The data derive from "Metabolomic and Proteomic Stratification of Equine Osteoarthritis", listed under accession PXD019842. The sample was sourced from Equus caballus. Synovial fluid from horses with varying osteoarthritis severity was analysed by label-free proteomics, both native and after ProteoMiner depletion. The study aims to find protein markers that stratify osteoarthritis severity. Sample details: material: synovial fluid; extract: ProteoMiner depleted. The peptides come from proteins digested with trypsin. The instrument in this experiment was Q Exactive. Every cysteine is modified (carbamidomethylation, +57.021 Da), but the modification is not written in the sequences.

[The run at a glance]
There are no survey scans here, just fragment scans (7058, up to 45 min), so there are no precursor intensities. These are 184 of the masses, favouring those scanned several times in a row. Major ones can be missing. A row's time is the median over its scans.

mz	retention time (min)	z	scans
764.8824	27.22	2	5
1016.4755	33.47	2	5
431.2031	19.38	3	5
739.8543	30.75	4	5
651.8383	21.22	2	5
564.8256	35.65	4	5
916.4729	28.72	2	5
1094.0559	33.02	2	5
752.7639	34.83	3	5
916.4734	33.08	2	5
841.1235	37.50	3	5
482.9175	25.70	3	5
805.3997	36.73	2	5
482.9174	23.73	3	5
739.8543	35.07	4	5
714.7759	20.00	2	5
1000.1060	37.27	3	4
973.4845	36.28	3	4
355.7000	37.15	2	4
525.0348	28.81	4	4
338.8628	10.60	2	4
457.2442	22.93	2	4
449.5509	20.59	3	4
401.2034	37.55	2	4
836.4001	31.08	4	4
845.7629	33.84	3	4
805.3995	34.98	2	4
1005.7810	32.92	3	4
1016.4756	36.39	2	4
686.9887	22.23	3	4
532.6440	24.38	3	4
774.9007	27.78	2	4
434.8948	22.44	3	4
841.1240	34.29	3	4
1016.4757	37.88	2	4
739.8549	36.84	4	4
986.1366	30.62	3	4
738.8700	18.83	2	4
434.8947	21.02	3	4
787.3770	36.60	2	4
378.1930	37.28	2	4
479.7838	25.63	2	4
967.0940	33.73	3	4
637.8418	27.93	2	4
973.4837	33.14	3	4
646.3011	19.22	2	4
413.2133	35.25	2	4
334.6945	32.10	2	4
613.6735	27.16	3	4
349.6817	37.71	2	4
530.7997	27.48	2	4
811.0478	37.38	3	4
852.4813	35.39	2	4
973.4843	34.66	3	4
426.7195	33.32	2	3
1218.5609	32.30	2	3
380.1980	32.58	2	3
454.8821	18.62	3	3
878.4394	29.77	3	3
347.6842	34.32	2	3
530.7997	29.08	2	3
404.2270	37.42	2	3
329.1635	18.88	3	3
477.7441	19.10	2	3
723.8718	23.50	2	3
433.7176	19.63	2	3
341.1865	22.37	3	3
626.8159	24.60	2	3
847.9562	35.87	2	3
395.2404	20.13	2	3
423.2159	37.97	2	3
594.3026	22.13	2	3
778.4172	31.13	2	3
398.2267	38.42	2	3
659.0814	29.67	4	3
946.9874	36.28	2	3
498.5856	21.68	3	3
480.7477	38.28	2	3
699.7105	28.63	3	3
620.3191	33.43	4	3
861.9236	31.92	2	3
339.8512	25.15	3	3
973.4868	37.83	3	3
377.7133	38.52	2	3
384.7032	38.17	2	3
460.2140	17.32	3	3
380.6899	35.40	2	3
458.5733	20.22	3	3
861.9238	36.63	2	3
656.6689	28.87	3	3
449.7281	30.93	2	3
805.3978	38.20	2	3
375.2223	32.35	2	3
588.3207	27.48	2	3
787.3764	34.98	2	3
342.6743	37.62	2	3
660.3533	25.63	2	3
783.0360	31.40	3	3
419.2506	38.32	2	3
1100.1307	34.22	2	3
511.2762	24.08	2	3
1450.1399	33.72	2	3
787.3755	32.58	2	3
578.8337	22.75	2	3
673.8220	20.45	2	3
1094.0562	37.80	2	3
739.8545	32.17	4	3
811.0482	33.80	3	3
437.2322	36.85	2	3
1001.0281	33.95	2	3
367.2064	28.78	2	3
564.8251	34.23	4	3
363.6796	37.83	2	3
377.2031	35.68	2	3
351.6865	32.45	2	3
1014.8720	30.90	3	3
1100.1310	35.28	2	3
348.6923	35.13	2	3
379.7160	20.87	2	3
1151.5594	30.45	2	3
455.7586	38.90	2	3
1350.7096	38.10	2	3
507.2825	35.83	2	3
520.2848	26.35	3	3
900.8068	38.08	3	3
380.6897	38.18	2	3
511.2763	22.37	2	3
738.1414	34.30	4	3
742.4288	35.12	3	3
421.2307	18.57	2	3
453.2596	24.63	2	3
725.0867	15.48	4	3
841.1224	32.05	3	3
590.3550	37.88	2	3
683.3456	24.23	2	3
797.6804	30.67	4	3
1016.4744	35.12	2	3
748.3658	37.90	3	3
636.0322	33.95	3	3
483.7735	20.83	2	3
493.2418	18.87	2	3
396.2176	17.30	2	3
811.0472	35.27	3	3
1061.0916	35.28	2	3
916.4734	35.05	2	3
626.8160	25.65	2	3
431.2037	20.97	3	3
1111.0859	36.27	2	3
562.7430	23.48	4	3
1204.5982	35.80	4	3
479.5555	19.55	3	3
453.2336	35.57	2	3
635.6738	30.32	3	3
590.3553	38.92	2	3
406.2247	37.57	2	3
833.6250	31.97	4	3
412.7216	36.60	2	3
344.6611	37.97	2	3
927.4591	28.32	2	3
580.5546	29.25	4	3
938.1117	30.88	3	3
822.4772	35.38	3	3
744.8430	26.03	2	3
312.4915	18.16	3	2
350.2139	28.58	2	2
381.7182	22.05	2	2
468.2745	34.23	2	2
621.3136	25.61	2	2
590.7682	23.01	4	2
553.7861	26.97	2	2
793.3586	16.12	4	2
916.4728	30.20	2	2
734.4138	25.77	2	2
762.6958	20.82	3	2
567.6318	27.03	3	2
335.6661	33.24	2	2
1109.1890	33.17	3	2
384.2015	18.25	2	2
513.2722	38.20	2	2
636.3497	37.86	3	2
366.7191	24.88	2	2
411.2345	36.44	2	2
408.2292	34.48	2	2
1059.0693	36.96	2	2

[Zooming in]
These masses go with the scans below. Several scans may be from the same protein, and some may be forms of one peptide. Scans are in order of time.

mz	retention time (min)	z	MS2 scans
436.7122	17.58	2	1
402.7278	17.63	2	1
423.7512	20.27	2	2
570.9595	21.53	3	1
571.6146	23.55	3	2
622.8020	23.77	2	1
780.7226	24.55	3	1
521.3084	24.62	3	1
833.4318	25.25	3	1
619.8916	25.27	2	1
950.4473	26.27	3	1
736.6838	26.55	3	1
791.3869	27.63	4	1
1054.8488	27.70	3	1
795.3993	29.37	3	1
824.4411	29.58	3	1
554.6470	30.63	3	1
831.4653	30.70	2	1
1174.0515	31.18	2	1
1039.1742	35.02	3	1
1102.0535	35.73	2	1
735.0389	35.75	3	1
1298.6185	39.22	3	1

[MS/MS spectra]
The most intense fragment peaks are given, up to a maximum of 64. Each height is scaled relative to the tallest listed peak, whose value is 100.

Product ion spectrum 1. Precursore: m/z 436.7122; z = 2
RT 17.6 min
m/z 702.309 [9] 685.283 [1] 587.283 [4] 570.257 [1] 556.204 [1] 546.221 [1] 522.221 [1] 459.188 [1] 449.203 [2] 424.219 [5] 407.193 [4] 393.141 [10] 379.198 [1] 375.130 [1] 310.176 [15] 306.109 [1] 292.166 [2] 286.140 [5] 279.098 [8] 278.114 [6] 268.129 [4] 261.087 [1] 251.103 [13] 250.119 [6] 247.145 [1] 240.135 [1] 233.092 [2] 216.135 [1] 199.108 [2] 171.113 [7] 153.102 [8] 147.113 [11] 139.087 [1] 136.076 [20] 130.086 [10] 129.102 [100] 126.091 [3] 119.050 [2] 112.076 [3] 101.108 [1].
Fragment matches: 129.102 y1-H2O | 136.076 immonium Y | 310.176 y2 | 147.113 y1 | 130.086 y1-NH3 | 393.141 DYN internal | 702.309 y5 | 153.102 b2-H2O | 171.113 b2 | 286.140 b3 | 424.219 y3 | 587.283 y4 | 268.129 b3-H2O | 407.193 y3-NH3 | 449.203 b4 | 292.166 y2-H2O | 685.283 y5-NH3 | 101.108 immonium K | 556.204 DYNY internal | 570.257 y4-NH3 | 546.221 b5-NH3
Proposed peptide: GIDYNYK
Confidence: 0.40
Runners-up: GIDYYNK (prob. 0.35)
The order of two neighbouring residues is in doubt.

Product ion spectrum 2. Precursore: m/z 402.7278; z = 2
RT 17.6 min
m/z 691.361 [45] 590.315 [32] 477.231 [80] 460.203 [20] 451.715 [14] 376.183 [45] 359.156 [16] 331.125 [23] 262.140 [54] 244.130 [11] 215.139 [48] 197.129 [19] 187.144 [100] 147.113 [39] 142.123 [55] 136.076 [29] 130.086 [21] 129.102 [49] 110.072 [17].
Fragment matches: 187.144 a2 | 477.231 y4 | 262.140 y2 | 129.102 y1-H2O | 215.139 b2 | 691.361 y6 | 376.183 y3 | 147.113 y1 | 590.315 y5 | 331.125 TND internal | 130.086 y1-NH3 | 460.203 y4-NH3 | 197.129 b2-H2O | 359.156 y3-NH3 | 244.130 y2-H2O
Proposed peptide: ITITNDK
Confidence: 0.99
From: Heat shock cognate 71 kDa protein (HSPA8, A2Q0Z1)

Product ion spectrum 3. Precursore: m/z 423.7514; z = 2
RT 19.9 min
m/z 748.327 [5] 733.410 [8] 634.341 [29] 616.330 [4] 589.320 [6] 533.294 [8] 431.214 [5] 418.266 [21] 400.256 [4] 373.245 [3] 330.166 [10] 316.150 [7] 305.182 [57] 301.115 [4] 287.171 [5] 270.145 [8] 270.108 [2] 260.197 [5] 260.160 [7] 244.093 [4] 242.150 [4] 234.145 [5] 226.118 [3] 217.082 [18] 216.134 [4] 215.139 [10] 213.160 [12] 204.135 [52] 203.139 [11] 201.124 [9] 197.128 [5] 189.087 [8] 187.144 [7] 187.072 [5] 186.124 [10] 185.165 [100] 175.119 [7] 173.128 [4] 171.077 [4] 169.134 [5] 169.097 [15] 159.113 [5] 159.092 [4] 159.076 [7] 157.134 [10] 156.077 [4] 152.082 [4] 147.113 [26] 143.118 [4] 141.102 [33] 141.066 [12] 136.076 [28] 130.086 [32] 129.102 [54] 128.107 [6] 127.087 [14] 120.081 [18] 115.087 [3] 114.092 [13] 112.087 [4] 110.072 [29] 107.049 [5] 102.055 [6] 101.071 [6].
Fragment matches: 185.165 a2 | 305.182 y3 | 129.102 y1-H2O | 130.086 y1-NH3 | 634.341 y6 | 147.113 y1 | 213.160 b2 | 330.166 TLD internal | 733.410 y7 | 533.294 y5 | 234.145 y2 | 287.171 y3-H2O | 616.330 y6-H2O | 216.134 y2-H2O
Proposed peptide: LVTLDASK
Confidence: 0.90
Runners-up: LVTDLASK (prob. 0.05)
The order of two neighbouring residues is in doubt.
From: Versican core protein (VCAN, A0A5F5PVK6)

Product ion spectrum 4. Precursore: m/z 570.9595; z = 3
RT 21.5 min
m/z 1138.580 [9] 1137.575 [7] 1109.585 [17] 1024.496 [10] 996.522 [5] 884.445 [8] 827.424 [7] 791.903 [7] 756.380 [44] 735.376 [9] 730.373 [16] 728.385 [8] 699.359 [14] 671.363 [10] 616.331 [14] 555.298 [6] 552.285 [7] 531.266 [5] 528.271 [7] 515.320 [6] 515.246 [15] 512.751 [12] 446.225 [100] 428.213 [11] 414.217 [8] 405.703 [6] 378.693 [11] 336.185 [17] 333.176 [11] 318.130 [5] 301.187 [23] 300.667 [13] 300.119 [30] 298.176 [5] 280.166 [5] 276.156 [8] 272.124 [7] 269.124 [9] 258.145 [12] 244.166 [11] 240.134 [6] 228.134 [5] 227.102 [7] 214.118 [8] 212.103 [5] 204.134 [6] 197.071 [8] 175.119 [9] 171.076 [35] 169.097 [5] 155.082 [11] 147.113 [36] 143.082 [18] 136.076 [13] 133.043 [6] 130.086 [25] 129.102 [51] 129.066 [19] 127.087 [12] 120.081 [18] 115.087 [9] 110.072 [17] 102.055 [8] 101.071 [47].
Fragment matches: 446.225 y4 | 129.102 y1-H2O | 101.071 a2 | 756.380 b8 | 147.113 y1 | 171.076 P(ox)G internal | 300.119 P(ox)GE internal | 130.086 y1-NH3 | 129.066 b2 | 120.081 immonium F | 143.082 P(ox)G-CO internal | 730.373 y7 | 616.331 y6 | 127.087 GP-CO internal | 258.145 y2-H2O | 428.213 y4-H2O | 155.082 GP internal | 333.176 y3 | 378.693 b8^2 | 269.124 GPN internal | 735.376 y15^2 | 414.217 b9^2 | 214.118 a3 | 102.055 immonium E | 884.445 b10 | 276.156 y2 | 728.385 a8 | 791.903 y16^2 | 528.271 y16^3 | 827.424 b9 | 405.703 b9-NH3^2 | 212.103 PN internal | 531.266 P(ox)GFRG internal | 169.097 PA internal
Proposed peptide: GAP(ox)GFRGPAGPNGLP(ox)GEK
Confidence: 0.75
From: Collagen type III alpha 1 chain (COL3A1, A0A9L0T3T3), if the peptide is right

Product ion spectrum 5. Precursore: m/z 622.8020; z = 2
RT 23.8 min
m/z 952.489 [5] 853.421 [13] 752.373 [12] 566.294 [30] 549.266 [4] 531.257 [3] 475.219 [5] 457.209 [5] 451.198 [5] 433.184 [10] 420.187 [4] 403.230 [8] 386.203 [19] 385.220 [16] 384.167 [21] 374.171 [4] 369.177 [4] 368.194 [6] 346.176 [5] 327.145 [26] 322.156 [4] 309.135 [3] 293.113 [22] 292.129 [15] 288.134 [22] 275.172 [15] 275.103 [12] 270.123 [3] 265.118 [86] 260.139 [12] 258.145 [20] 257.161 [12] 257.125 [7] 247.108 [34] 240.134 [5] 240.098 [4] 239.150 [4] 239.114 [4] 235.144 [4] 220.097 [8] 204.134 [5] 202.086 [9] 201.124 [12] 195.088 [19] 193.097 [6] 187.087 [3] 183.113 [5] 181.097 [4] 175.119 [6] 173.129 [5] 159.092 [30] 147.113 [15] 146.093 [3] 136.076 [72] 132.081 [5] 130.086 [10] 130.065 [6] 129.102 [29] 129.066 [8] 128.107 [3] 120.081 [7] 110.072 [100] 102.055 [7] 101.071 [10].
Fragment matches: 265.118 a2 | 136.076 immonium Y | 159.092 immonium W | 566.294 y4 | 129.102 y1-H2O | 288.134 TW internal | 293.113 b2 | 258.145 y2-NH3 | 386.203 y3-NH3 | 385.220 y3-H2O | 275.172 y2 | 292.129 YQ internal | 147.113 y1 | 853.421 y6 | 752.373 y5 | 260.139 TW-CO internal | 275.103 b2-H2O | 201.124 VT internal | 257.161 y2-H2O | 101.071 immonium Q | 433.184 TWY-H2O internal | 130.086 y1-NH3 | 403.230 y3 | 102.055 a1 | 257.125 QQ internal | 475.219 b4-H2O | 451.198 TWY internal | 173.129 VT-CO internal | 183.113 VT-H2O internal | 952.489 y7 | 420.187 YQQ internal | 549.266 y4-NH3 | 374.171 b3-H2O | 270.123 TW-H2O internal
Proposed peptide: EYVTWYQQK
Confidence: 0.99
From: Immmunoglobulin lambda light chain variable region (IGL, A0A0A1E6C6)

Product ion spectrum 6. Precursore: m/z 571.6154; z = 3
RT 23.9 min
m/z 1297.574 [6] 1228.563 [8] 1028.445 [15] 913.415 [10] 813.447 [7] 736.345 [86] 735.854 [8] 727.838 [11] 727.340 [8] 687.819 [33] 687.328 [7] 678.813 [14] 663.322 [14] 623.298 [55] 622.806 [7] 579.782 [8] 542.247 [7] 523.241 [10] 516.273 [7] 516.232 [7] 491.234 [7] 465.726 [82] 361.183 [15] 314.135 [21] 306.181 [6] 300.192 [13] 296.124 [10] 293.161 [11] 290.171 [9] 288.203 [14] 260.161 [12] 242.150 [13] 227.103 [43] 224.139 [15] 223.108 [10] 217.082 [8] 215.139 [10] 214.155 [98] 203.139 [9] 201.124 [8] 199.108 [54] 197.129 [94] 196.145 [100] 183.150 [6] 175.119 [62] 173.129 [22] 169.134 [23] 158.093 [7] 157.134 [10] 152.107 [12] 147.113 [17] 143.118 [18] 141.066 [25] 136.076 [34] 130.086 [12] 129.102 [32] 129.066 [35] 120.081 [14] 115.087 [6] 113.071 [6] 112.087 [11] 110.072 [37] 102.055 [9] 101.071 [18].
Fragment matches: 214.155 a2 | 465.726 y7^2 | 175.119 y1 | 136.076 immonium Y | 314.135 PES internal | 101.071 a1 | 361.183 y3 | 224.139 b2-H2O | 663.322 y5-NH3 | 678.813 y11-NH3^2 | 242.150 b2 | 112.087 immonium R-NH3 | 727.838 y12-NH3^2 13C | 913.415 y7-NH3 | 296.124 PES-H2O internal | 102.055 immonium E | 735.854 y12^2 | 727.340 y12-NH3^2 | 158.093 y1-NH3 | 687.328 y11^2 | 622.806 y10^2
Proposed peptide: QLPESLNSYYRGER selected as M+1
Confidence: 0.85
From: Ceruloplasmin (CP, F6PQ46)

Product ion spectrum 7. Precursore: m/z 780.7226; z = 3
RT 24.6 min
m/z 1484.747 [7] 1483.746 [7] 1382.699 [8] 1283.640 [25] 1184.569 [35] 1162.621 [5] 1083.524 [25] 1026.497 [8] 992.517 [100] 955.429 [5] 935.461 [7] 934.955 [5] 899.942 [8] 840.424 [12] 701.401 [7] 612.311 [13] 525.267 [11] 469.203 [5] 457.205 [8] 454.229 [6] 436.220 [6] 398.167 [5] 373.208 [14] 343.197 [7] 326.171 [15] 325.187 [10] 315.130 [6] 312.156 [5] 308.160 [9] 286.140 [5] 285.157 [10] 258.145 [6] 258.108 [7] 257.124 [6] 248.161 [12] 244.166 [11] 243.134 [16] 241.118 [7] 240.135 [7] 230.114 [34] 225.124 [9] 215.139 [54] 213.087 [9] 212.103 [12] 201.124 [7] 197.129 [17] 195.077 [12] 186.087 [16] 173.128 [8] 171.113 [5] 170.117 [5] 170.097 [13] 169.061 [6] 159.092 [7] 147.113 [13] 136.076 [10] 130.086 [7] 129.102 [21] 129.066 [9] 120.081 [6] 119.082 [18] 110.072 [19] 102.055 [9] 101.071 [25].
Fragment matches: 215.139 a2 | 1184.569 y10 | 1083.524 y9 | 1283.640 y11 | 101.071 immonium Q | 129.102 y1-H2O | 243.134 b2 | 326.171 b3-H2O | 147.113 y1 | 840.424 y7 | 248.161 y2 | 525.267 b5-H2O | 325.187 LTQ-H2O internal | 136.076 immonium Y | 225.124 b2-H2O | 102.055 a1 | 1026.497 y8 | 1382.699 y12 | 935.461 y17^2 13C | 1484.747 y13 13C | 343.197 LTQ internal | 130.086 y1-NH3 | 240.135 VTG-H2O internal | 1483.746 y13 | 159.092 immonium W | 257.124 QAG internal | 315.130 GQE internal | 454.229 b4-H2O | 258.145 VTG internal | 934.955 y17^2
Proposed peptide: ELTQAGQETVVTGWGYRSETK
Confidence: 0.99
From: Vitamin K-dependent protein C (PROC, A0A5F5PZL5)

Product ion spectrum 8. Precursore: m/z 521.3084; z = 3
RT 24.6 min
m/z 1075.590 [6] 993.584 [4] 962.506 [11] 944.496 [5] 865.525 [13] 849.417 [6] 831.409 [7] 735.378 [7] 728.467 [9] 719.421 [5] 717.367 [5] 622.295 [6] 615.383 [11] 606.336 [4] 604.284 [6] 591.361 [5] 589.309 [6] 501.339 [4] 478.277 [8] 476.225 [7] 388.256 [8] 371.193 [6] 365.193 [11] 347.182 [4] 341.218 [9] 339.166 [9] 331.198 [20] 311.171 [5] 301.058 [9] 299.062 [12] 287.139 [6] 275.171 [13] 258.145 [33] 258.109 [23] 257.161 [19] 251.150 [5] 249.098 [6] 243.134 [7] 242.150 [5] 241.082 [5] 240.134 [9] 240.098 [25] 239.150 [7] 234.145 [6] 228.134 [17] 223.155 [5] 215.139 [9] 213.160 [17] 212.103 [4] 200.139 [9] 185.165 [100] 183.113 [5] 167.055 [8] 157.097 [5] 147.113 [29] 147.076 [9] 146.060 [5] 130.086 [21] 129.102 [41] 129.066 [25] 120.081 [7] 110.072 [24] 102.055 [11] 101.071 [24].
Fragment matches: 185.165 a2 | 129.102 y1-H2O | 258.145 y2-NH3 | 147.113 y1 | 101.071 immonium Q | 110.072 immonium H | 130.086 y1-NH3 | 257.161 y2-H2O | 213.160 b2 | 275.171 y2 | 865.525 y7 | 615.383 y5 | 102.055 immonium E | 365.193 VQH internal | 728.467 y6 | 341.218 INL internal | 388.256 y3 | 478.277 VQHI internal | 371.193 IEQ internal | 993.584 y8 | 501.339 y4
Proposed peptide: VIEQVQHINLLQK
Confidence: 0.99
From: Fibrinogen alpha chain (FGA, A0A3Q2HTG2)

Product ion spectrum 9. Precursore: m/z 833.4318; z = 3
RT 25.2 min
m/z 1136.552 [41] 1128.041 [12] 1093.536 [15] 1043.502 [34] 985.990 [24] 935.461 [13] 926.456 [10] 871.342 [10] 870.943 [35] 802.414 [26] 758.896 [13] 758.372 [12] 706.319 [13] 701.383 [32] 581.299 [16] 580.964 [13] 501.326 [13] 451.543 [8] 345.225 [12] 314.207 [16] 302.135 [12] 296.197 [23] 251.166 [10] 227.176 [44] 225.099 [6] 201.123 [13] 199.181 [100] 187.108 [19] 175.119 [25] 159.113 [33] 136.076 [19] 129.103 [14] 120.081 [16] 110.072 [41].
Fragment matches: 199.181 a2 | 227.176 b2 | 110.072 immonium H | 1136.552 y20^2 | 870.943 y15^2 | 1043.502 y18^2 | 159.113 SV-CO internal | 701.383 y12^2 | 802.414 y14^2 | 175.119 y1 | 985.990 y17^2 | 296.197 b3-H2O | 136.076 immonium Y | 187.108 SV internal | 314.207 b3 | 758.896 y13^2 | 201.123 IS internal | 501.326 y4 | 935.461 y16^2 | 1128.041 y20-NH3^2 | 345.225 y3 | 302.135 SVD internal | 926.456 y16-H2O^2 | 251.166 y4^2 | 225.099 HS internal
Proposed peptide: LISVDTEHSDIYLQNGPDRIGR
Confidence: 0.99
From: Ceruloplasmin (CP, F6PQ46)

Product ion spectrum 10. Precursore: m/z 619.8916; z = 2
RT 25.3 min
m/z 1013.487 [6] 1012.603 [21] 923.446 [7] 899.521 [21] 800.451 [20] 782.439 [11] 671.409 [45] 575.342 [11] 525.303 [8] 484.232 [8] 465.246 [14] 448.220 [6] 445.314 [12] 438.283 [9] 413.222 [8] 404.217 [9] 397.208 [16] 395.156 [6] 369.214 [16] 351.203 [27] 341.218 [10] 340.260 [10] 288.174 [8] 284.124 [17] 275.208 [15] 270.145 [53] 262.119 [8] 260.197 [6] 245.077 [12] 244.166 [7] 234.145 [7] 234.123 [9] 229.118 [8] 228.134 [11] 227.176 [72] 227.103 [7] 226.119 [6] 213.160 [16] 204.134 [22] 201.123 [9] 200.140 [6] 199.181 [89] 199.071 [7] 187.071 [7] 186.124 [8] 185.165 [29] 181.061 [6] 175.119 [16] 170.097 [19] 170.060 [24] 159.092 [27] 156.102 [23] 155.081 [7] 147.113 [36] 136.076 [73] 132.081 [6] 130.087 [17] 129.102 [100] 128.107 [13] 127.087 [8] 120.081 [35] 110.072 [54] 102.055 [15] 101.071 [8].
Fragment matches: 129.102 y1-H2O | 199.181 a2 | 227.176 b2 | 671.409 y6 | 147.113 y1 | 1012.603 y9 | 899.521 y8 | 800.451 y7 | 130.087 y1-NH3 | 284.124 PEG internal | 397.208 PEGI internal | 102.055 immonium E | 275.208 y2 | 445.314 y4 | 782.439 y7-H2O | 340.260 b3 | 525.303 PEGIK internal
Proposed peptide: LLLVEPEGIKK
Confidence: 0.99
From: Alpha-2-macroglobulin (A2M, F6QAD8)

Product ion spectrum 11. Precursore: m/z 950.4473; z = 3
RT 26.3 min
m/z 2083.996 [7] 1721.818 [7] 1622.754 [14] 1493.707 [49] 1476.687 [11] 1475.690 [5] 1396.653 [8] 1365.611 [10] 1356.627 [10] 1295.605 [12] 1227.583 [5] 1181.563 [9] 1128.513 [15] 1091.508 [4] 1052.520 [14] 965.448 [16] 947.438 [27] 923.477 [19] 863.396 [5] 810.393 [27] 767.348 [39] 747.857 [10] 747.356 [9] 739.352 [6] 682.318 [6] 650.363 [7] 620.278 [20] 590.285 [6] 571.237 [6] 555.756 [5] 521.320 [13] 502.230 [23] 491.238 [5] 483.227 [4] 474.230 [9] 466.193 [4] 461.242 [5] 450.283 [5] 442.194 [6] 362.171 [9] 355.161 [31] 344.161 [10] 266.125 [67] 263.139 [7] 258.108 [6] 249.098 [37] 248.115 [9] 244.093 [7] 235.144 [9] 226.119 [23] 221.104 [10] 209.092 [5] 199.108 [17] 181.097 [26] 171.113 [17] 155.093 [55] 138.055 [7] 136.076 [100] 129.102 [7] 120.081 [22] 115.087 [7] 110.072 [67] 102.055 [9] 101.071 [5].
Fragment matches: 136.076 immonium Y | 266.125 b2 | 110.072 immonium H | 1493.707 y12 | 767.348 b6 | 249.098 b2-NH3 | 355.161 PQE internal | 947.438 b8-H2O | 810.393 y6 | 181.097 PT-H2O internal | 226.119 QP internal | 502.230 PQEF internal | 120.081 immonium F | 620.278 b5 | 923.477 y7 | 171.113 PT-CO internal | 199.108 PT internal | 965.448 b8 | 1128.513 b9 | 1052.520 y8 | 1622.754 y13 | 521.320 y4 | 1295.605 y10 | 1476.687 y12-NH3 | 747.857 y12^2 13C | 344.161 PTY-H2O internal | 1356.627 b11 | 235.144 YV-CO internal | 362.171 PTY internal | 102.055 immonium E | 248.115 b2-H2O | 1181.563 y9 | 747.356 y12^2 | 1396.653 y11 | 129.102 y1-H2O | 650.363 y5 | 1721.818 y14 | 244.093 NE internal | 263.139 YV internal | 739.352 a6 | 590.285 PTYVE internal | 571.237 PTNEE internal | 442.194 EPTN internal | 258.108 QE internal | 461.242 PTYV internal | 1475.690 y12-H2O | 1227.583 b10 | 101.071 immonium Q | 491.238 b4 | 555.756 b9-H2O^2 | 450.283 y3 | 483.227 b8^2
Proposed peptide: HQPQEFPTYVEPTNEEICEAFRK
Confidence: 0.99
From: Vitamin D-binding protein (GC, F6T0P6)

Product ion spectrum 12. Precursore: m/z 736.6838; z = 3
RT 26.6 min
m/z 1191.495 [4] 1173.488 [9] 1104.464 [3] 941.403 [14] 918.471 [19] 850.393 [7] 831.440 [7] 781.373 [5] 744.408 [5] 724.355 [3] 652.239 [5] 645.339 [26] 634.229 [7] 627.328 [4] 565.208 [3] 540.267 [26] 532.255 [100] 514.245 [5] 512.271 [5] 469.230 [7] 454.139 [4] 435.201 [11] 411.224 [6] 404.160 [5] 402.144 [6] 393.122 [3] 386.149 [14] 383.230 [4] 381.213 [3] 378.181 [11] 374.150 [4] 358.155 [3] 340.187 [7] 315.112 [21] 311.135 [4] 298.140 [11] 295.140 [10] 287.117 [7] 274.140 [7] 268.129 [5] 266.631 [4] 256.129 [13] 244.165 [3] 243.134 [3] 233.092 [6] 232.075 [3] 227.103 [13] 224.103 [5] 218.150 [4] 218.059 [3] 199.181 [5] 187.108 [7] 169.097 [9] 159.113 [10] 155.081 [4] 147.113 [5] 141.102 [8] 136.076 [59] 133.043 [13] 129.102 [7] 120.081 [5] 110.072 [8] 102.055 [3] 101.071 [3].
Fragment matches: 532.255 y5 | 136.076 immonium Y | 645.339 y6 | 540.267 b5 | 315.112 PGC internal | 918.471 y9 | 386.149 PGCA internal | 941.403 b9 | 227.103 PE internal | 133.043 immonium C(cam) | 256.129 SVS-H2O internal | 298.140 b3 | 378.181 y3 | 435.201 y4 | 159.113 SV-CO internal | 1173.488 b11-H2O | 169.097 b2 | 141.102 a2 | 340.187 PEL internal | 129.102 y1-H2O | 274.140 SVS internal | 187.108 SV internal | 831.440 y8 | 469.230 PELE internal | 411.224 b4 | 402.144 PSGC internal | 512.271 a5 | 744.408 y7 | 652.239 PSGCYS internal | 781.373 b8 | 147.113 y1 | 266.631 y5^2 | 218.150 y2 | 155.081 PG internal | 1191.495 b11 | 383.230 a4 | 102.055 immonium E | 724.355 b7 | 1104.464 b10 | 218.059 GC internal | 243.134 EL internal | 232.075 CA internal | 565.208 PSGCY internal
Proposed peptide: APELEPSGCYSVSSVLPGCAK
Confidence: 0.99
From: Ig-like domain-containing protein (A0A5F5PSP3)

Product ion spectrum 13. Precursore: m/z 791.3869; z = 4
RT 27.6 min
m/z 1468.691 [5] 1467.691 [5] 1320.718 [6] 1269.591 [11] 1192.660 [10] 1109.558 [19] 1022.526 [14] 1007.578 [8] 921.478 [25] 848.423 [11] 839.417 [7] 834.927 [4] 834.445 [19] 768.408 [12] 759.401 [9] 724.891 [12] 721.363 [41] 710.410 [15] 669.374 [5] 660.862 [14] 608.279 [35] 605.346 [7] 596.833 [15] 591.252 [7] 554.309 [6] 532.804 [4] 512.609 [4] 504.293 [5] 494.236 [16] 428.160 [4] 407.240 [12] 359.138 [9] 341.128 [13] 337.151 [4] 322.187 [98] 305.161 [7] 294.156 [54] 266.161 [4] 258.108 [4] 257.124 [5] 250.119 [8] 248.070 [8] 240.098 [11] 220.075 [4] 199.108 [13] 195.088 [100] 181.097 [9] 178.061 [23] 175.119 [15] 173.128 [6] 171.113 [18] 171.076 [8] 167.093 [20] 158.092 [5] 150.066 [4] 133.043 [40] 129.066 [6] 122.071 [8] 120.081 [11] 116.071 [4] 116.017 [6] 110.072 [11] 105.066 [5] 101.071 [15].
Fragment matches: 195.088 b2 | 322.187 y2 | 294.156 b3 | 721.363 y6 | 133.043 immonium C(cam) | 608.279 y5 | 921.478 y8 | 167.093 a2 | 834.445 y7 | 1109.558 y10 | 171.113 PT-CO internal | 494.236 y4 | 175.119 y1 | 101.071 immonium Q | 596.833 b11^2 | 710.410 b6 | 660.862 b12^2 | 1022.526 y9 | 341.128 CPT-H2O internal | 199.108 PT internal | 724.891 b13^2 | 768.408 b14^2 | 407.240 b4 | 848.423 b15^2 | 120.081 immonium F | 1269.591 y11 | 110.072 immonium H | 1192.660 b11 | 181.097 PT-H2O internal | 359.138 CPT internal | 759.401 b14-H2O^2 | 1007.578 b9 | 248.070 SC internal | 839.417 b15-H2O^2 | 305.161 y2-NH3 | 591.252 y5-NH3 | 554.309 b5 | 1320.718 b12 | 1468.691 y13 13C | 1467.691 y13 | 504.293 b9^2 | 158.092 y1-NH3 | 257.124 QQ internal | 532.804 b10^2 | 220.075 SC-CO internal | 266.161 a3 | 512.609 b14^3
Proposed peptide: GHVLFRPTVGQQQSCPTCSTSLLNGDFR
Confidence: 0.99
From: Inter-alpha-trypsin inhibitor heavy chain H1 (ITIH1, A0A9L0S1S1)

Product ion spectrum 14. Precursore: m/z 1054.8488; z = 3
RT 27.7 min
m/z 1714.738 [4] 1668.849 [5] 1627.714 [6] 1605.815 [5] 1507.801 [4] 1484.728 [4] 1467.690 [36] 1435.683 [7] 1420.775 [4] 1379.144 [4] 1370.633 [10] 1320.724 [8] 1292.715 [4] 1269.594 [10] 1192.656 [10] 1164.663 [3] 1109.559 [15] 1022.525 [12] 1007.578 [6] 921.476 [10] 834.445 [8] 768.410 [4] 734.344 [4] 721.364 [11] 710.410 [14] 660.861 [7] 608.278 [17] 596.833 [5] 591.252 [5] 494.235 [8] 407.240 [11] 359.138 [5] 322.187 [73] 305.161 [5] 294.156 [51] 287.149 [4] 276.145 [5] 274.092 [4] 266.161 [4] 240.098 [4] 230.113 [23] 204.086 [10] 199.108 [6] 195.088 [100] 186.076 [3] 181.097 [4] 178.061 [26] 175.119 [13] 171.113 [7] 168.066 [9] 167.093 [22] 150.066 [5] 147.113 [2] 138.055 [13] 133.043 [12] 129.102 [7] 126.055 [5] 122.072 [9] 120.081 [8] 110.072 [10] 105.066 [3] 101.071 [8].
Same neutral mass as scan 13, at another charge and at about the same time. Shared peaks include scan 13's y5, y6, y7, y8, y9, y10, y11 and y13.
Fragment matches: 195.088 b2 | 322.187 y2 | 294.156 b3 | 1467.690 y13 | 167.093 a2 | 608.278 y5 | 1109.559 y10 | 710.410 b6 | 175.119 y1 | 1022.525 y9 | 133.043 immonium C(cam) | 407.240 b4 | 721.364 y6 | 1192.656 b11 | 1269.594 y11 | 921.476 y8 | 110.072 immonium H | 1370.633 y12 | 101.071 immonium Q | 120.081 immonium F | 1320.724 b12 | 834.445 y7 | 494.235 y4 | 660.861 b12^2 | 171.113 PT-CO internal | 1627.714 y14 | 1007.578 b9 | 199.108 PT internal | 591.252 y5-NH3 | 596.833 b11^2 | 359.138 CPT internal | 305.161 y2-NH3 | 276.145 b3-H2O | 1714.738 y15 | 1292.715 a12 | 768.410 b14^2 | 266.161 a3 | 734.344 y13^2 | 181.097 PT-H2O internal | 1484.728 y26^2 | 1164.663 a11
Proposed peptide: GHVLFRPTVGQQQSCPTCSTSLLNGDFR
Confidence: 0.99
From: Inter-alpha-trypsin inhibitor heavy chain H1 (ITIH1, A0A9L0S1S1)

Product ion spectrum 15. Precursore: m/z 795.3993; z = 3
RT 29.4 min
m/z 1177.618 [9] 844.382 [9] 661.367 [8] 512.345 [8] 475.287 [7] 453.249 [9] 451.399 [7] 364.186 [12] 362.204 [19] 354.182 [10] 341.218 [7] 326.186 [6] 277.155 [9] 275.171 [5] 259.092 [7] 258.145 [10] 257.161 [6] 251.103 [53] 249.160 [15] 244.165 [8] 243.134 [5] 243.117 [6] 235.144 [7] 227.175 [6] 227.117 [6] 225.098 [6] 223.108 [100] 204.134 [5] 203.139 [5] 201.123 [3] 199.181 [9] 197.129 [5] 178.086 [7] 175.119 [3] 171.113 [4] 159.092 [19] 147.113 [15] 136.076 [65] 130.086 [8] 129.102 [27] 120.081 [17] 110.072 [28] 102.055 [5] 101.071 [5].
Fragment matches: 223.108 a2 | 136.076 immonium Y | 251.103 b2 | 110.072 immonium H | 129.102 y1-H2O | 362.204 y3 | 159.092 immonium W | 249.160 YI-CO internal | 147.113 y1 | 364.186 b3 | 258.145 y2-NH3 | 277.155 YI internal | 1177.618 y10 | 130.086 y1-NH3 | 661.367 y5 | 475.287 y4 | 225.098 SH internal | 257.161 y2-H2O | 101.071 immonium Q | 275.171 y2 | 102.055 immonium E | 201.123 SL internal
Proposed peptide: SYIYVEDSHITNSLTWLSQK
Confidence: 0.90
From: Pregnancy zone protein (LOC100061763, F6REX3)

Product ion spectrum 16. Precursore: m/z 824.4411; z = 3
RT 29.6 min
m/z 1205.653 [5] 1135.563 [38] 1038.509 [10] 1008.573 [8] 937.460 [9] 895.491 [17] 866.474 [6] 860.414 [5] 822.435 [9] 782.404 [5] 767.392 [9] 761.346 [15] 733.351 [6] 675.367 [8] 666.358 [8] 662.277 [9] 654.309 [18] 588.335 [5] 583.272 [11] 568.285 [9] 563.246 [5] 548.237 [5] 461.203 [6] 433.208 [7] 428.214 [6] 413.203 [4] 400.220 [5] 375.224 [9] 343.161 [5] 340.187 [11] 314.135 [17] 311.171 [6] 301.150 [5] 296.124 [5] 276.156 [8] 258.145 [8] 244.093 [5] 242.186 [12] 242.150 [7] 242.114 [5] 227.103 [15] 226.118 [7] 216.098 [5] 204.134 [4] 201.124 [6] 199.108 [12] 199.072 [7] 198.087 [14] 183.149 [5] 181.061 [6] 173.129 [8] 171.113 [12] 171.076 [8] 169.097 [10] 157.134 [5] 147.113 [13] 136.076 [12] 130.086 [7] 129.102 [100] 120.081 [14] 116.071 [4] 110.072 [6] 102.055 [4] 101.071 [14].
Fragment matches: 129.102 y1-H2O | 1135.563 y10 | 314.135 PTD internal | 895.491 b9 | 101.071 immonium Q | 120.081 immonium F | 147.113 y1 | 242.186 b2 | 340.187 PEL internal | 583.272 PELGGE internal | 1038.509 y9 | 375.224 y3 | 568.285 y10^2 | 662.277 PTDFSN internal | 822.435 y7 | 937.460 y8 | 1008.573 b10 | 675.367 y6 | 258.145 y2-H2O | 276.156 y2 | 130.086 y1-NH3 | 461.203 PTDF internal | 588.335 y5 | 296.124 PTD-H2O internal | 1205.653 b12-H2O | 244.093 GGE internal | 301.150 SNV internal | 548.237 PTDFS internal | 400.220 ALQS internal | 102.055 immonium E
Proposed peptide: LKPELGGEALQSLPTDFSNVVEK
Confidence: 0.99
From: Afamin (AFM, F7B3I5)

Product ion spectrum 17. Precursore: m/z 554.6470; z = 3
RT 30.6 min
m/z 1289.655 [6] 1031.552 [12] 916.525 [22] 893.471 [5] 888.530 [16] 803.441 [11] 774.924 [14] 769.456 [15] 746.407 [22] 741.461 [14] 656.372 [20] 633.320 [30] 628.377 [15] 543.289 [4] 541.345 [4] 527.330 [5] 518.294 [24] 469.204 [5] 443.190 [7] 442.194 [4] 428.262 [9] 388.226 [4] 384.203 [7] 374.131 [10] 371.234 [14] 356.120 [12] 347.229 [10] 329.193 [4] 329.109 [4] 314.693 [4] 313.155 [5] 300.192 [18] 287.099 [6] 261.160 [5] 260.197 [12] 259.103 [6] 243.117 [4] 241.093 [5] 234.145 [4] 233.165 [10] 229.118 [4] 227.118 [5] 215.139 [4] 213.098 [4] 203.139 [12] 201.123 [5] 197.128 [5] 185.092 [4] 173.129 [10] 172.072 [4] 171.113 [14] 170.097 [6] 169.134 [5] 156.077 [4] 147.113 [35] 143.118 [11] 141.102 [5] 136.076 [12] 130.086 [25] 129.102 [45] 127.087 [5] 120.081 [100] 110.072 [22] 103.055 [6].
Fragment matches: 120.081 immonium F | 129.102 y1-H2O | 147.113 y1 | 633.320 y6 | 130.086 y1-NH3 | 518.294 y5 | 746.407 y7 | 916.525 b8 | 656.372 b6 | 888.530 a8 | 769.456 b7 | 628.377 a6 | 774.924 y14^2 | 741.461 a7 | 171.113 b2 | 260.197 y2 | 143.118 a2 | 173.129 SL-CO internal | 233.165 LF-CO internal | 347.229 y3 | 374.131 DGNS internal | 287.099 DGN internal | 259.103 GNS internal | 241.093 GNS-H2O internal | 261.160 LF internal | 527.330 b5 | 893.471 y8 | 201.123 SL internal | 172.072 GN internal | 229.118 LD internal
Proposed peptide: LGSLRELFLDGNSIK
Confidence: 0.99
From: Carboxypeptidase N subunit 2 (CPN2, A0A9L0SFU2)

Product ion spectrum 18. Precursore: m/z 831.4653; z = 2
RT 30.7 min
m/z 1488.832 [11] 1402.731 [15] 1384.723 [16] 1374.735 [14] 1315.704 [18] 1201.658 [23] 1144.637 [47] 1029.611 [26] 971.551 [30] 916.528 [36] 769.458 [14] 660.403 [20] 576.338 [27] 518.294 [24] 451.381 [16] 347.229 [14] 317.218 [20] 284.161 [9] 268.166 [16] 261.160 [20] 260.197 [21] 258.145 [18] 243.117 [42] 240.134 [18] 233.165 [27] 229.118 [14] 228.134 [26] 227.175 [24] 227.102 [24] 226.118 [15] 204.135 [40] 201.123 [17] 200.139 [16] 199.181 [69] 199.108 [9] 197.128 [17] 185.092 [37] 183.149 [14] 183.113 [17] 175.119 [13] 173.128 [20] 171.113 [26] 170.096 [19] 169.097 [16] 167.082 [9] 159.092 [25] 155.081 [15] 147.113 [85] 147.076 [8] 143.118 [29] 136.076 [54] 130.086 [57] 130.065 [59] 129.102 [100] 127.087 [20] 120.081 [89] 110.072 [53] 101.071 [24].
Same neutral mass as scan 17, at another charge and at about the same time. The peaks in common include scan 17's b2, b7, b8, y1, y2, y3 and y5.
Fragment matches: 129.102 y1-H2O | 120.081 immonium F | 147.113 y1 | 130.086 y1-NH3 | 1144.637 b10 | 916.528 b8 | 143.118 a2 | 171.113 b2 | 1029.611 b9 | 518.294 y5 | 1201.658 b11 | 260.197 y2 | 1315.704 b12 | 258.145 b3 | 240.134 b3-H2O | 1384.723 b13-H2O | 1402.731 b13 | 769.458 b7 | 1374.735 a13 | 347.229 y3
Proposed peptide: LGSLRELFLDGNSIK
Confidence: 0.99
From: Carboxypeptidase N subunit 2 (CPN2, A0A9L0SFU2)

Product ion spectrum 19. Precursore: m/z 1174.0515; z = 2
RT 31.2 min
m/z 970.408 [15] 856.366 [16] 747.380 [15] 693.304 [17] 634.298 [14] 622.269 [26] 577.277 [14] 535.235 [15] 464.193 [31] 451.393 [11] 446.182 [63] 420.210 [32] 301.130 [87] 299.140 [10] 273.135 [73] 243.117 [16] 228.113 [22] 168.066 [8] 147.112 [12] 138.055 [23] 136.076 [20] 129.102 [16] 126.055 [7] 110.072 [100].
Fragment matches: 110.072 immonium H | 301.130 b2 | 273.135 a2 | 446.182 b3-H2O | 420.210 y4 | 464.193 b3 | 622.269 y6 | 136.076 immonium Y | 693.304 y7 | 129.102 y1-H2O | 856.366 y8 | 970.408 y9 | 535.235 y5 | 747.380 b6 | 634.298 b5 | 577.277 b4 | 147.112 y1
Proposed peptide: HYYIGIIETTWNYASDSGEK
Confidence: 0.99
From: Ceruloplasmin (CP, F6PQ46)

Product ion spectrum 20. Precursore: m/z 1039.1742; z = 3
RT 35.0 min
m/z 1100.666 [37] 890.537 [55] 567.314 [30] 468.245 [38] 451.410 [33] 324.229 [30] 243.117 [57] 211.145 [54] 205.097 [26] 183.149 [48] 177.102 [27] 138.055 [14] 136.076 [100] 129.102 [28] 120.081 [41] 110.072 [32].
Fragment matches: 136.076 immonium Y | 890.537 y8 | 211.145 PL internal | 183.149 PL-CO internal | 120.081 immonium F | 468.245 y4 | 1100.666 y10 | 324.229 LPL internal | 567.314 y5 | 129.102 y1-H2O | 177.102 a2 | 205.097 b2
Proposed peptide: GFAEQFM(ox)YEYSINYGQAPLPLLVGYTK
Confidence: 0.60
From: Vitamin D-binding protein (GC, F6T0P6), if the peptide is right

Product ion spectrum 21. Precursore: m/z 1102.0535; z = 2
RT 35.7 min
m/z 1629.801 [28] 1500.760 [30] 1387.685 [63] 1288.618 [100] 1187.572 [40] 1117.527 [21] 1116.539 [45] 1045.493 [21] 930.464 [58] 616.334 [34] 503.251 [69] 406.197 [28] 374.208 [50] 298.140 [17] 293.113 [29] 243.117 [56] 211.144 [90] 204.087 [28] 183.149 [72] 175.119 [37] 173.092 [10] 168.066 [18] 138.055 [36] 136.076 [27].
Fragment matches: 1288.618 y12 | 211.144 PL internal | 183.149 PL-CO internal | 503.251 EPLY internal | 1387.685 y13 | 930.464 y8 | 374.208 PLY internal | 1116.539 y10 | 1187.572 y11 | 175.119 y1 | 616.334 PLYEL internal | 1500.760 y14 | 293.113 YE internal | 406.197 LYE internal | 1629.801 y15 | 136.076 immonium Y | 1045.493 y9 | 298.140 b3 | 173.092 a2
Proposed peptide: AEPLYELVTAADFAYSSTVR
Confidence: 0.99
From: Complement component C8 beta chain (C8B, A0A3Q2LBD1)

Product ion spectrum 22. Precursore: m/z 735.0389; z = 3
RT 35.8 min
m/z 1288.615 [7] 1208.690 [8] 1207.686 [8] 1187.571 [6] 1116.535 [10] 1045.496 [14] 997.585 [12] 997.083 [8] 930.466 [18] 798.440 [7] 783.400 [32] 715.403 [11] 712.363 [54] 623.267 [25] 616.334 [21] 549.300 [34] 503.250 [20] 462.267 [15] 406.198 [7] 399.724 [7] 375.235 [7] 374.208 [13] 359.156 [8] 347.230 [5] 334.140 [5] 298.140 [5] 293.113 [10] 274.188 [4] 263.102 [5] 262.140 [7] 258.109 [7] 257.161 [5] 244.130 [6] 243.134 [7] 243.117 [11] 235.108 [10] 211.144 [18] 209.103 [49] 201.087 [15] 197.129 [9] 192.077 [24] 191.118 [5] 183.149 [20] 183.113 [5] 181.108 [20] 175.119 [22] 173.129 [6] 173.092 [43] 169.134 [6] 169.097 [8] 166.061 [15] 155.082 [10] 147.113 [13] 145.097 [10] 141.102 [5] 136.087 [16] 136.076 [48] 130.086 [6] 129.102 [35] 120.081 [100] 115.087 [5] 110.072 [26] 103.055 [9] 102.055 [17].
The same neutral mass as scan 21, at another charge and at about the same time. Recurring here: that scan's b3, y1, y8, y9, y10, y11 and y12.
Fragment matches: 120.081 immonium F | 712.363 y6 | 136.076 immonium Y | 173.092 a2 | 549.300 y5 | 783.400 y7 | 175.119 y1 | 616.334 PLYEL internal | 183.149 PL-CO internal | 503.250 EPLY internal | 211.144 PL internal | 930.466 y8 | 102.055 immonium E | 462.267 y4 | 201.087 b2 | 1045.496 y9 | 374.208 PLY internal | 715.403 PLYELV internal | 235.108 AY internal | 1116.535 y10 | 293.113 YE internal | 359.156 TAAD internal | 258.109 AAD internal | 406.198 LYE internal | 243.134 EL internal | 375.235 y3 | 1288.615 y12 | 1187.571 y11 | 244.130 TAA internal | 334.140 ADF internal | 298.140 b3 | 263.102 DF internal | 257.161 y2-NH3 | 274.188 y2
Proposed peptide: AEPLYELVTAADFAYSSTVR
Confidence: 0.99
From: Complement component C8 beta chain (C8B, A0A3Q2LBD1)

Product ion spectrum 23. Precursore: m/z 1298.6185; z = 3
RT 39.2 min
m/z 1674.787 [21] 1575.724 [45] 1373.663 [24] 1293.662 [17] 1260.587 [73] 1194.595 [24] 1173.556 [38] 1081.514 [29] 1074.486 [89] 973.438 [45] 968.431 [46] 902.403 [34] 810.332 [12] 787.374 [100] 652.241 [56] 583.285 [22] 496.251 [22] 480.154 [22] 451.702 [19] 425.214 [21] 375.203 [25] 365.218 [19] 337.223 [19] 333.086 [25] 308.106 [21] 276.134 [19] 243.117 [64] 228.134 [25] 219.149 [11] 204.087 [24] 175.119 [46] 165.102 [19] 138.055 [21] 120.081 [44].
Fragment matches: 787.374 y7 | 1074.486 y10 | 1260.587 y12 | 652.241 b6 | 175.119 y1 | 1575.724 y15 | 973.438 y9 | 120.081 immonium F | 1173.556 y11 | 902.403 y8 | 228.134 VQ internal | 375.203 VQF internal | 333.086 CGD internal | 1373.663 y13 | 583.285 y5 | 480.154 b4 | 496.251 y4 | 308.106 b2 | 425.214 y3 | 1674.787 y16 | 451.702 y8^2 | 276.134 QF internal | 365.218 PGPI internal
Proposed peptide: FCGDTAPGPISSEGNELLVQFVSDLSVTADGFSASYR
Confidence: 0.90
From: Procollagen C-endopeptidase enhancer (PCOLCE, F6WZ69)

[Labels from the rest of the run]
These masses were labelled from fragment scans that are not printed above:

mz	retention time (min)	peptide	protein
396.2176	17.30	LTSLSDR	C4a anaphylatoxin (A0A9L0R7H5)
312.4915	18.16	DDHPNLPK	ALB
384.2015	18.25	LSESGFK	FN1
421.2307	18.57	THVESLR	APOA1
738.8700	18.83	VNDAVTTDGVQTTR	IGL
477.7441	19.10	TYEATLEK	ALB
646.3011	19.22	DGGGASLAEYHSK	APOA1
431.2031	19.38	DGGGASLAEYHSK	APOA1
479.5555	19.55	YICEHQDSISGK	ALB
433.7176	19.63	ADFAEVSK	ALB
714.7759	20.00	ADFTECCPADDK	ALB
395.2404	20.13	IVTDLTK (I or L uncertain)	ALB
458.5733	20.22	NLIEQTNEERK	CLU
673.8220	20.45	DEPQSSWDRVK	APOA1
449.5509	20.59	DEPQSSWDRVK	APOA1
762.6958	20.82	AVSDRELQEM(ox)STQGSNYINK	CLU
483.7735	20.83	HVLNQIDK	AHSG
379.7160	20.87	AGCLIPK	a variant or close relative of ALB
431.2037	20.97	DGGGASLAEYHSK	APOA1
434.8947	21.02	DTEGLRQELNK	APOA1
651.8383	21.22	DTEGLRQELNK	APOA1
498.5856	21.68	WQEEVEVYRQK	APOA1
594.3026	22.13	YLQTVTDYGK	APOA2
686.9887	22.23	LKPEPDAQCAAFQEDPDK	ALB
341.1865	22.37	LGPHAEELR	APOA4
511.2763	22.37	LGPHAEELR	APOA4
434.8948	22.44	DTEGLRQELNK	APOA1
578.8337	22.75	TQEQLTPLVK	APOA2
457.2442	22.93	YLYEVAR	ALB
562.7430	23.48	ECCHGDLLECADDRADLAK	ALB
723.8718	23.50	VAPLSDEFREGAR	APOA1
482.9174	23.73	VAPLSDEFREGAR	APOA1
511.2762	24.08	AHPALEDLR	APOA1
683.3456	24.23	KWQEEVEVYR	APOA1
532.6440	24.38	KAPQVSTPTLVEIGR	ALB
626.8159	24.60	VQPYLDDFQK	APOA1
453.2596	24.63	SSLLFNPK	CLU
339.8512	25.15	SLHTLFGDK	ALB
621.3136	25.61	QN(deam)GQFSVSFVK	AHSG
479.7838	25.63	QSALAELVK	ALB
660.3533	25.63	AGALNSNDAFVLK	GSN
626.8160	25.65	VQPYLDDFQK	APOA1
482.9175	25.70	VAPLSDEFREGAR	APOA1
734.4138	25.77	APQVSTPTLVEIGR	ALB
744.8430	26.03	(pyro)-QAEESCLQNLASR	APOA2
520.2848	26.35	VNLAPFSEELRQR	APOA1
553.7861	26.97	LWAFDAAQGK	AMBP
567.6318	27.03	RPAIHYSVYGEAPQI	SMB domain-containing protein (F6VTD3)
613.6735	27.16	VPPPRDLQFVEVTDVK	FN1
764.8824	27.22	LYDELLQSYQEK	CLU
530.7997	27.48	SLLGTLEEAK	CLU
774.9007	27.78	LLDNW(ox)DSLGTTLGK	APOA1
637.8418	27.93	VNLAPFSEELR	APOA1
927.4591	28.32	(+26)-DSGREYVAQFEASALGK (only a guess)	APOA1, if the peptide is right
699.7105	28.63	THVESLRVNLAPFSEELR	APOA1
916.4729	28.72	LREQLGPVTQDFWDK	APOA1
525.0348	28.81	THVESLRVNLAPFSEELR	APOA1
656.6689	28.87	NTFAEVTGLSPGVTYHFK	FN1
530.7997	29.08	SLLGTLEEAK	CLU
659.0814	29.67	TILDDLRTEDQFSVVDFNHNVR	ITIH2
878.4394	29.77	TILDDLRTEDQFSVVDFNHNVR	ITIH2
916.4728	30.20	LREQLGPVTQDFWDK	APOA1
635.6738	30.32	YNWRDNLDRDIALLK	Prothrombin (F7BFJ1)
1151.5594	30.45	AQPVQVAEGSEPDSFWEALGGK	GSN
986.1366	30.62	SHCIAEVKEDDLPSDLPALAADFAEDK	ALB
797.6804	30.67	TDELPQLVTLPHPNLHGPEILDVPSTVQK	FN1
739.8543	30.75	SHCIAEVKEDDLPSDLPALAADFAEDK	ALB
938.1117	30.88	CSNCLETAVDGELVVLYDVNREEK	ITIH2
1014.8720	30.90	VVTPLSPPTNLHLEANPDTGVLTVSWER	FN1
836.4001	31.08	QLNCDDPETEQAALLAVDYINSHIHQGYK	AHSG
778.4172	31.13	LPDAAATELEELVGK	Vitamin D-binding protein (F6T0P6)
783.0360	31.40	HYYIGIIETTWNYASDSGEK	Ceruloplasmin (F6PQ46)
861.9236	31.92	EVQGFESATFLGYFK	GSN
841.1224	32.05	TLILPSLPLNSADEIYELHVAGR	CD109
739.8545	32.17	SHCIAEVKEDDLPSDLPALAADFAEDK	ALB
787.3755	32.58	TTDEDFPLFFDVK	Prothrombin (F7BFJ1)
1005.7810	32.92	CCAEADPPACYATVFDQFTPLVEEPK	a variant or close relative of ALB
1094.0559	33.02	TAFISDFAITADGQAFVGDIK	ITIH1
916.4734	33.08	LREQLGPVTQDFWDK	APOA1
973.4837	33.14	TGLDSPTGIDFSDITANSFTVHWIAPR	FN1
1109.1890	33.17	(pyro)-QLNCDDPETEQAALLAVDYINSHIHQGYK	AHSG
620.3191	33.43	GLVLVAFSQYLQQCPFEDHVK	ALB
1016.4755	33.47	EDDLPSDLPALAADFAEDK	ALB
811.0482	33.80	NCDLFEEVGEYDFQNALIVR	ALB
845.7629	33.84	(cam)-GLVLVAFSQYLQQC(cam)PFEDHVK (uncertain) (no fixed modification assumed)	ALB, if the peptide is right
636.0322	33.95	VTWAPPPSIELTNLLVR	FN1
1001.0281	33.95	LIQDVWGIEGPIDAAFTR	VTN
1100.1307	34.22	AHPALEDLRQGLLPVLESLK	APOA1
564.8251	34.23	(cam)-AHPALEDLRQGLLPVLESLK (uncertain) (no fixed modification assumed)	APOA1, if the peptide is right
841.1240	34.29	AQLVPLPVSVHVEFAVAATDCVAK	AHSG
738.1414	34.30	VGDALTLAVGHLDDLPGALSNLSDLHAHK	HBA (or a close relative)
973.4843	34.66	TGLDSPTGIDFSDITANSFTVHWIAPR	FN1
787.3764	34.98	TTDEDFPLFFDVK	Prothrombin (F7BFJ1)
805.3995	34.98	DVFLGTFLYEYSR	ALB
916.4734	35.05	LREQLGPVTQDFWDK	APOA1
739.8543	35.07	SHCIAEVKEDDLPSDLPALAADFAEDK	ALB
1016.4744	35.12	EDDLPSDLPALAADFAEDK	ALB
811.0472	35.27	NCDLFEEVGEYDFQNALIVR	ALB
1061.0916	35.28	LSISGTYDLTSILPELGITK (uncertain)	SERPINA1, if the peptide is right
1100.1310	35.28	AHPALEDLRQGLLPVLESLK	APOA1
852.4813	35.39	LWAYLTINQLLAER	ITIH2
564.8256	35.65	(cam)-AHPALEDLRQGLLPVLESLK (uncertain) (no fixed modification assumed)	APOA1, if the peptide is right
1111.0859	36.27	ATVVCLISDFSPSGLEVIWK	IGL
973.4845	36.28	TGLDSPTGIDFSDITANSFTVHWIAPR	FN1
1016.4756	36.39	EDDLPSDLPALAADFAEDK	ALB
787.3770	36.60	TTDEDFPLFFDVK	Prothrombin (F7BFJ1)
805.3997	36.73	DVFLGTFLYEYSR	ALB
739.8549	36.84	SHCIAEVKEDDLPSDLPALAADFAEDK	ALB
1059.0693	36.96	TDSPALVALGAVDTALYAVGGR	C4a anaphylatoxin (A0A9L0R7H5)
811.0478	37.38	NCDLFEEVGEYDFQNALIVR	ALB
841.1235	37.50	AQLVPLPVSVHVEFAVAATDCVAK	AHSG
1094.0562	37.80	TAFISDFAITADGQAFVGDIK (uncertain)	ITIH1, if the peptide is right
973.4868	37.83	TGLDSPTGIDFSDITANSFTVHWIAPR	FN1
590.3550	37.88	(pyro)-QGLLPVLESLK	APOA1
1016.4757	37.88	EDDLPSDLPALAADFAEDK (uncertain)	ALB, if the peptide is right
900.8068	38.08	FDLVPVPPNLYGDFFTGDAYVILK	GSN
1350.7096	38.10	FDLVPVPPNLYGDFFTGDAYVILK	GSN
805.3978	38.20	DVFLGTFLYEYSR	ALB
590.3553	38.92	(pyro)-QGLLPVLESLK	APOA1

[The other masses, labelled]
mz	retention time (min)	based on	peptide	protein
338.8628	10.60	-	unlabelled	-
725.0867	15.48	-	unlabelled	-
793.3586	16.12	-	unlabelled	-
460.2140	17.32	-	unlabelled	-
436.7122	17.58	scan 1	GIDYNYK (only a guess)	-
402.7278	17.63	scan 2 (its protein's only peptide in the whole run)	ITITNDK	HSPA8 (rests on one peptide)
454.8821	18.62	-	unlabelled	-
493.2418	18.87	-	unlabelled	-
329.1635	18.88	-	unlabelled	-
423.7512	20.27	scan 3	LVTLDASK	VCAN
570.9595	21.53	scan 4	GAP(ox)GFRGPAGPNGLP(ox)GEK (uncertain)	COL3A1, if the peptide is right
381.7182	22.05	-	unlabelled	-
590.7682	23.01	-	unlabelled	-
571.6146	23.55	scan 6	QLPESLNSYYRGER selected as M+1	Ceruloplasmin (F6PQ46)
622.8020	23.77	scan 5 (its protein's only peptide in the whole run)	EYVTWYQQK	IGL (rests on one peptide)
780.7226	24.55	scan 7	ELTQAGQETVVTGWGYRSETK	PROC
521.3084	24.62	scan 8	VIEQVQHINLLQK	FGA
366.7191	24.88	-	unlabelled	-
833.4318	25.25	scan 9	LISVDTEHSDIYLQNGPDRIGR	Ceruloplasmin (F6PQ46)
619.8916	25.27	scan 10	LLLVEPEGIKK	A2M
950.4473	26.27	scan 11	HQPQEFPTYVEPTNEEICEAFRK	Vitamin D-binding protein (F6T0P6)
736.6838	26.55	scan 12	APELEPSGCYSVSSVLPGCAK	Ig-like domain-containing protein (A0A5F5PSP3)
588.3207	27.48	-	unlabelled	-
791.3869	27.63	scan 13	GHVLFRPTVGQQQSCPTCSTSLLNGDFR	ITIH1
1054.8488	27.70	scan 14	GHVLFRPTVGQQQSCPTCSTSLLNGDFR	ITIH1
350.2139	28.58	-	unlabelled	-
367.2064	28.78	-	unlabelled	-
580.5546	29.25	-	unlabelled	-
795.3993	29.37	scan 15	SYIYVEDSHITNSLTWLSQK	Pregnancy zone protein (F6REX3)
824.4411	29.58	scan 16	LKPELGGEALQSLPTDFSNVVEK	AFM
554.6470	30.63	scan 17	LGSLRELFLDGNSIK	CPN2
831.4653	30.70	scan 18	LGSLRELFLDGNSIK	CPN2
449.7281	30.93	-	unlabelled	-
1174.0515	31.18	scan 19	HYYIGIIETTWNYASDSGEK	Ceruloplasmin (F6PQ46)
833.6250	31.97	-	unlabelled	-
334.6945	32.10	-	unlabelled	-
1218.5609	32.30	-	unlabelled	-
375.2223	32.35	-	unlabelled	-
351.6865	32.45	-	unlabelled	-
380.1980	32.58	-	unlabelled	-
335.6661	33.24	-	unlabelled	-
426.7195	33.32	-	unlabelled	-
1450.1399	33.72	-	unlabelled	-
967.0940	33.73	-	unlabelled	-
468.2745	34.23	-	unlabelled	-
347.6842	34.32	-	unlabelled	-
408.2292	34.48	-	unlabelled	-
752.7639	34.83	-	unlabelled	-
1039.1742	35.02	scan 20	GFAEQFM(ox)YEYSINYGQAPLPLLVGYTK (uncertain)	Vitamin D-binding protein (F6T0P6), if the peptide is right
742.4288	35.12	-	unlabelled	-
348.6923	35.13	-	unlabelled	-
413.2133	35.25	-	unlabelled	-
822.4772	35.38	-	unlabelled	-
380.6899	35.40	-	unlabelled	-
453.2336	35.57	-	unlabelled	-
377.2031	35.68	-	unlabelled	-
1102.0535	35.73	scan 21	AEPLYELVTAADFAYSSTVR	C8B
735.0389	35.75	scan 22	AEPLYELVTAADFAYSSTVR	C8B
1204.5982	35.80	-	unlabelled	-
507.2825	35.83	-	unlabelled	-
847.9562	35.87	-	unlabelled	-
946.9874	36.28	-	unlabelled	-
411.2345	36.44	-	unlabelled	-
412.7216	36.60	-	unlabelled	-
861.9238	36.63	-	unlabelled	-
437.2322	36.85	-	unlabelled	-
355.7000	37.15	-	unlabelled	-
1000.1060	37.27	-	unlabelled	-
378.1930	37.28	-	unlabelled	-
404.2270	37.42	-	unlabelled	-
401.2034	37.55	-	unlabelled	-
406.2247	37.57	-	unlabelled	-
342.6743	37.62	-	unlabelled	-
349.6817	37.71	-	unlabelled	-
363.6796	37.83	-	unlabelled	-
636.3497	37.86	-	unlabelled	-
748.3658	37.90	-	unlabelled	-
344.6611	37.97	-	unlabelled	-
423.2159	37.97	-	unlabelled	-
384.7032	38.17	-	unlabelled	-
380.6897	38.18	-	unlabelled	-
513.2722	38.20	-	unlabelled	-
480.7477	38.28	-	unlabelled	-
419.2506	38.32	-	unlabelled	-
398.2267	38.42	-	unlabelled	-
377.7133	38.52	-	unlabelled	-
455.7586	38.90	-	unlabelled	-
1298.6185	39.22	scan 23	FCGDTAPGPISSEGNELLVQFVSDLSVTADGFSASYR	PCOLCE

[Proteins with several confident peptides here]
- Scans 6, 9 and 19: 3 peptides of Ceruloplasmin (CP, F6PQ46). These scans cover residues 22-41, 43-64 and 719-732 of its 1066 residues.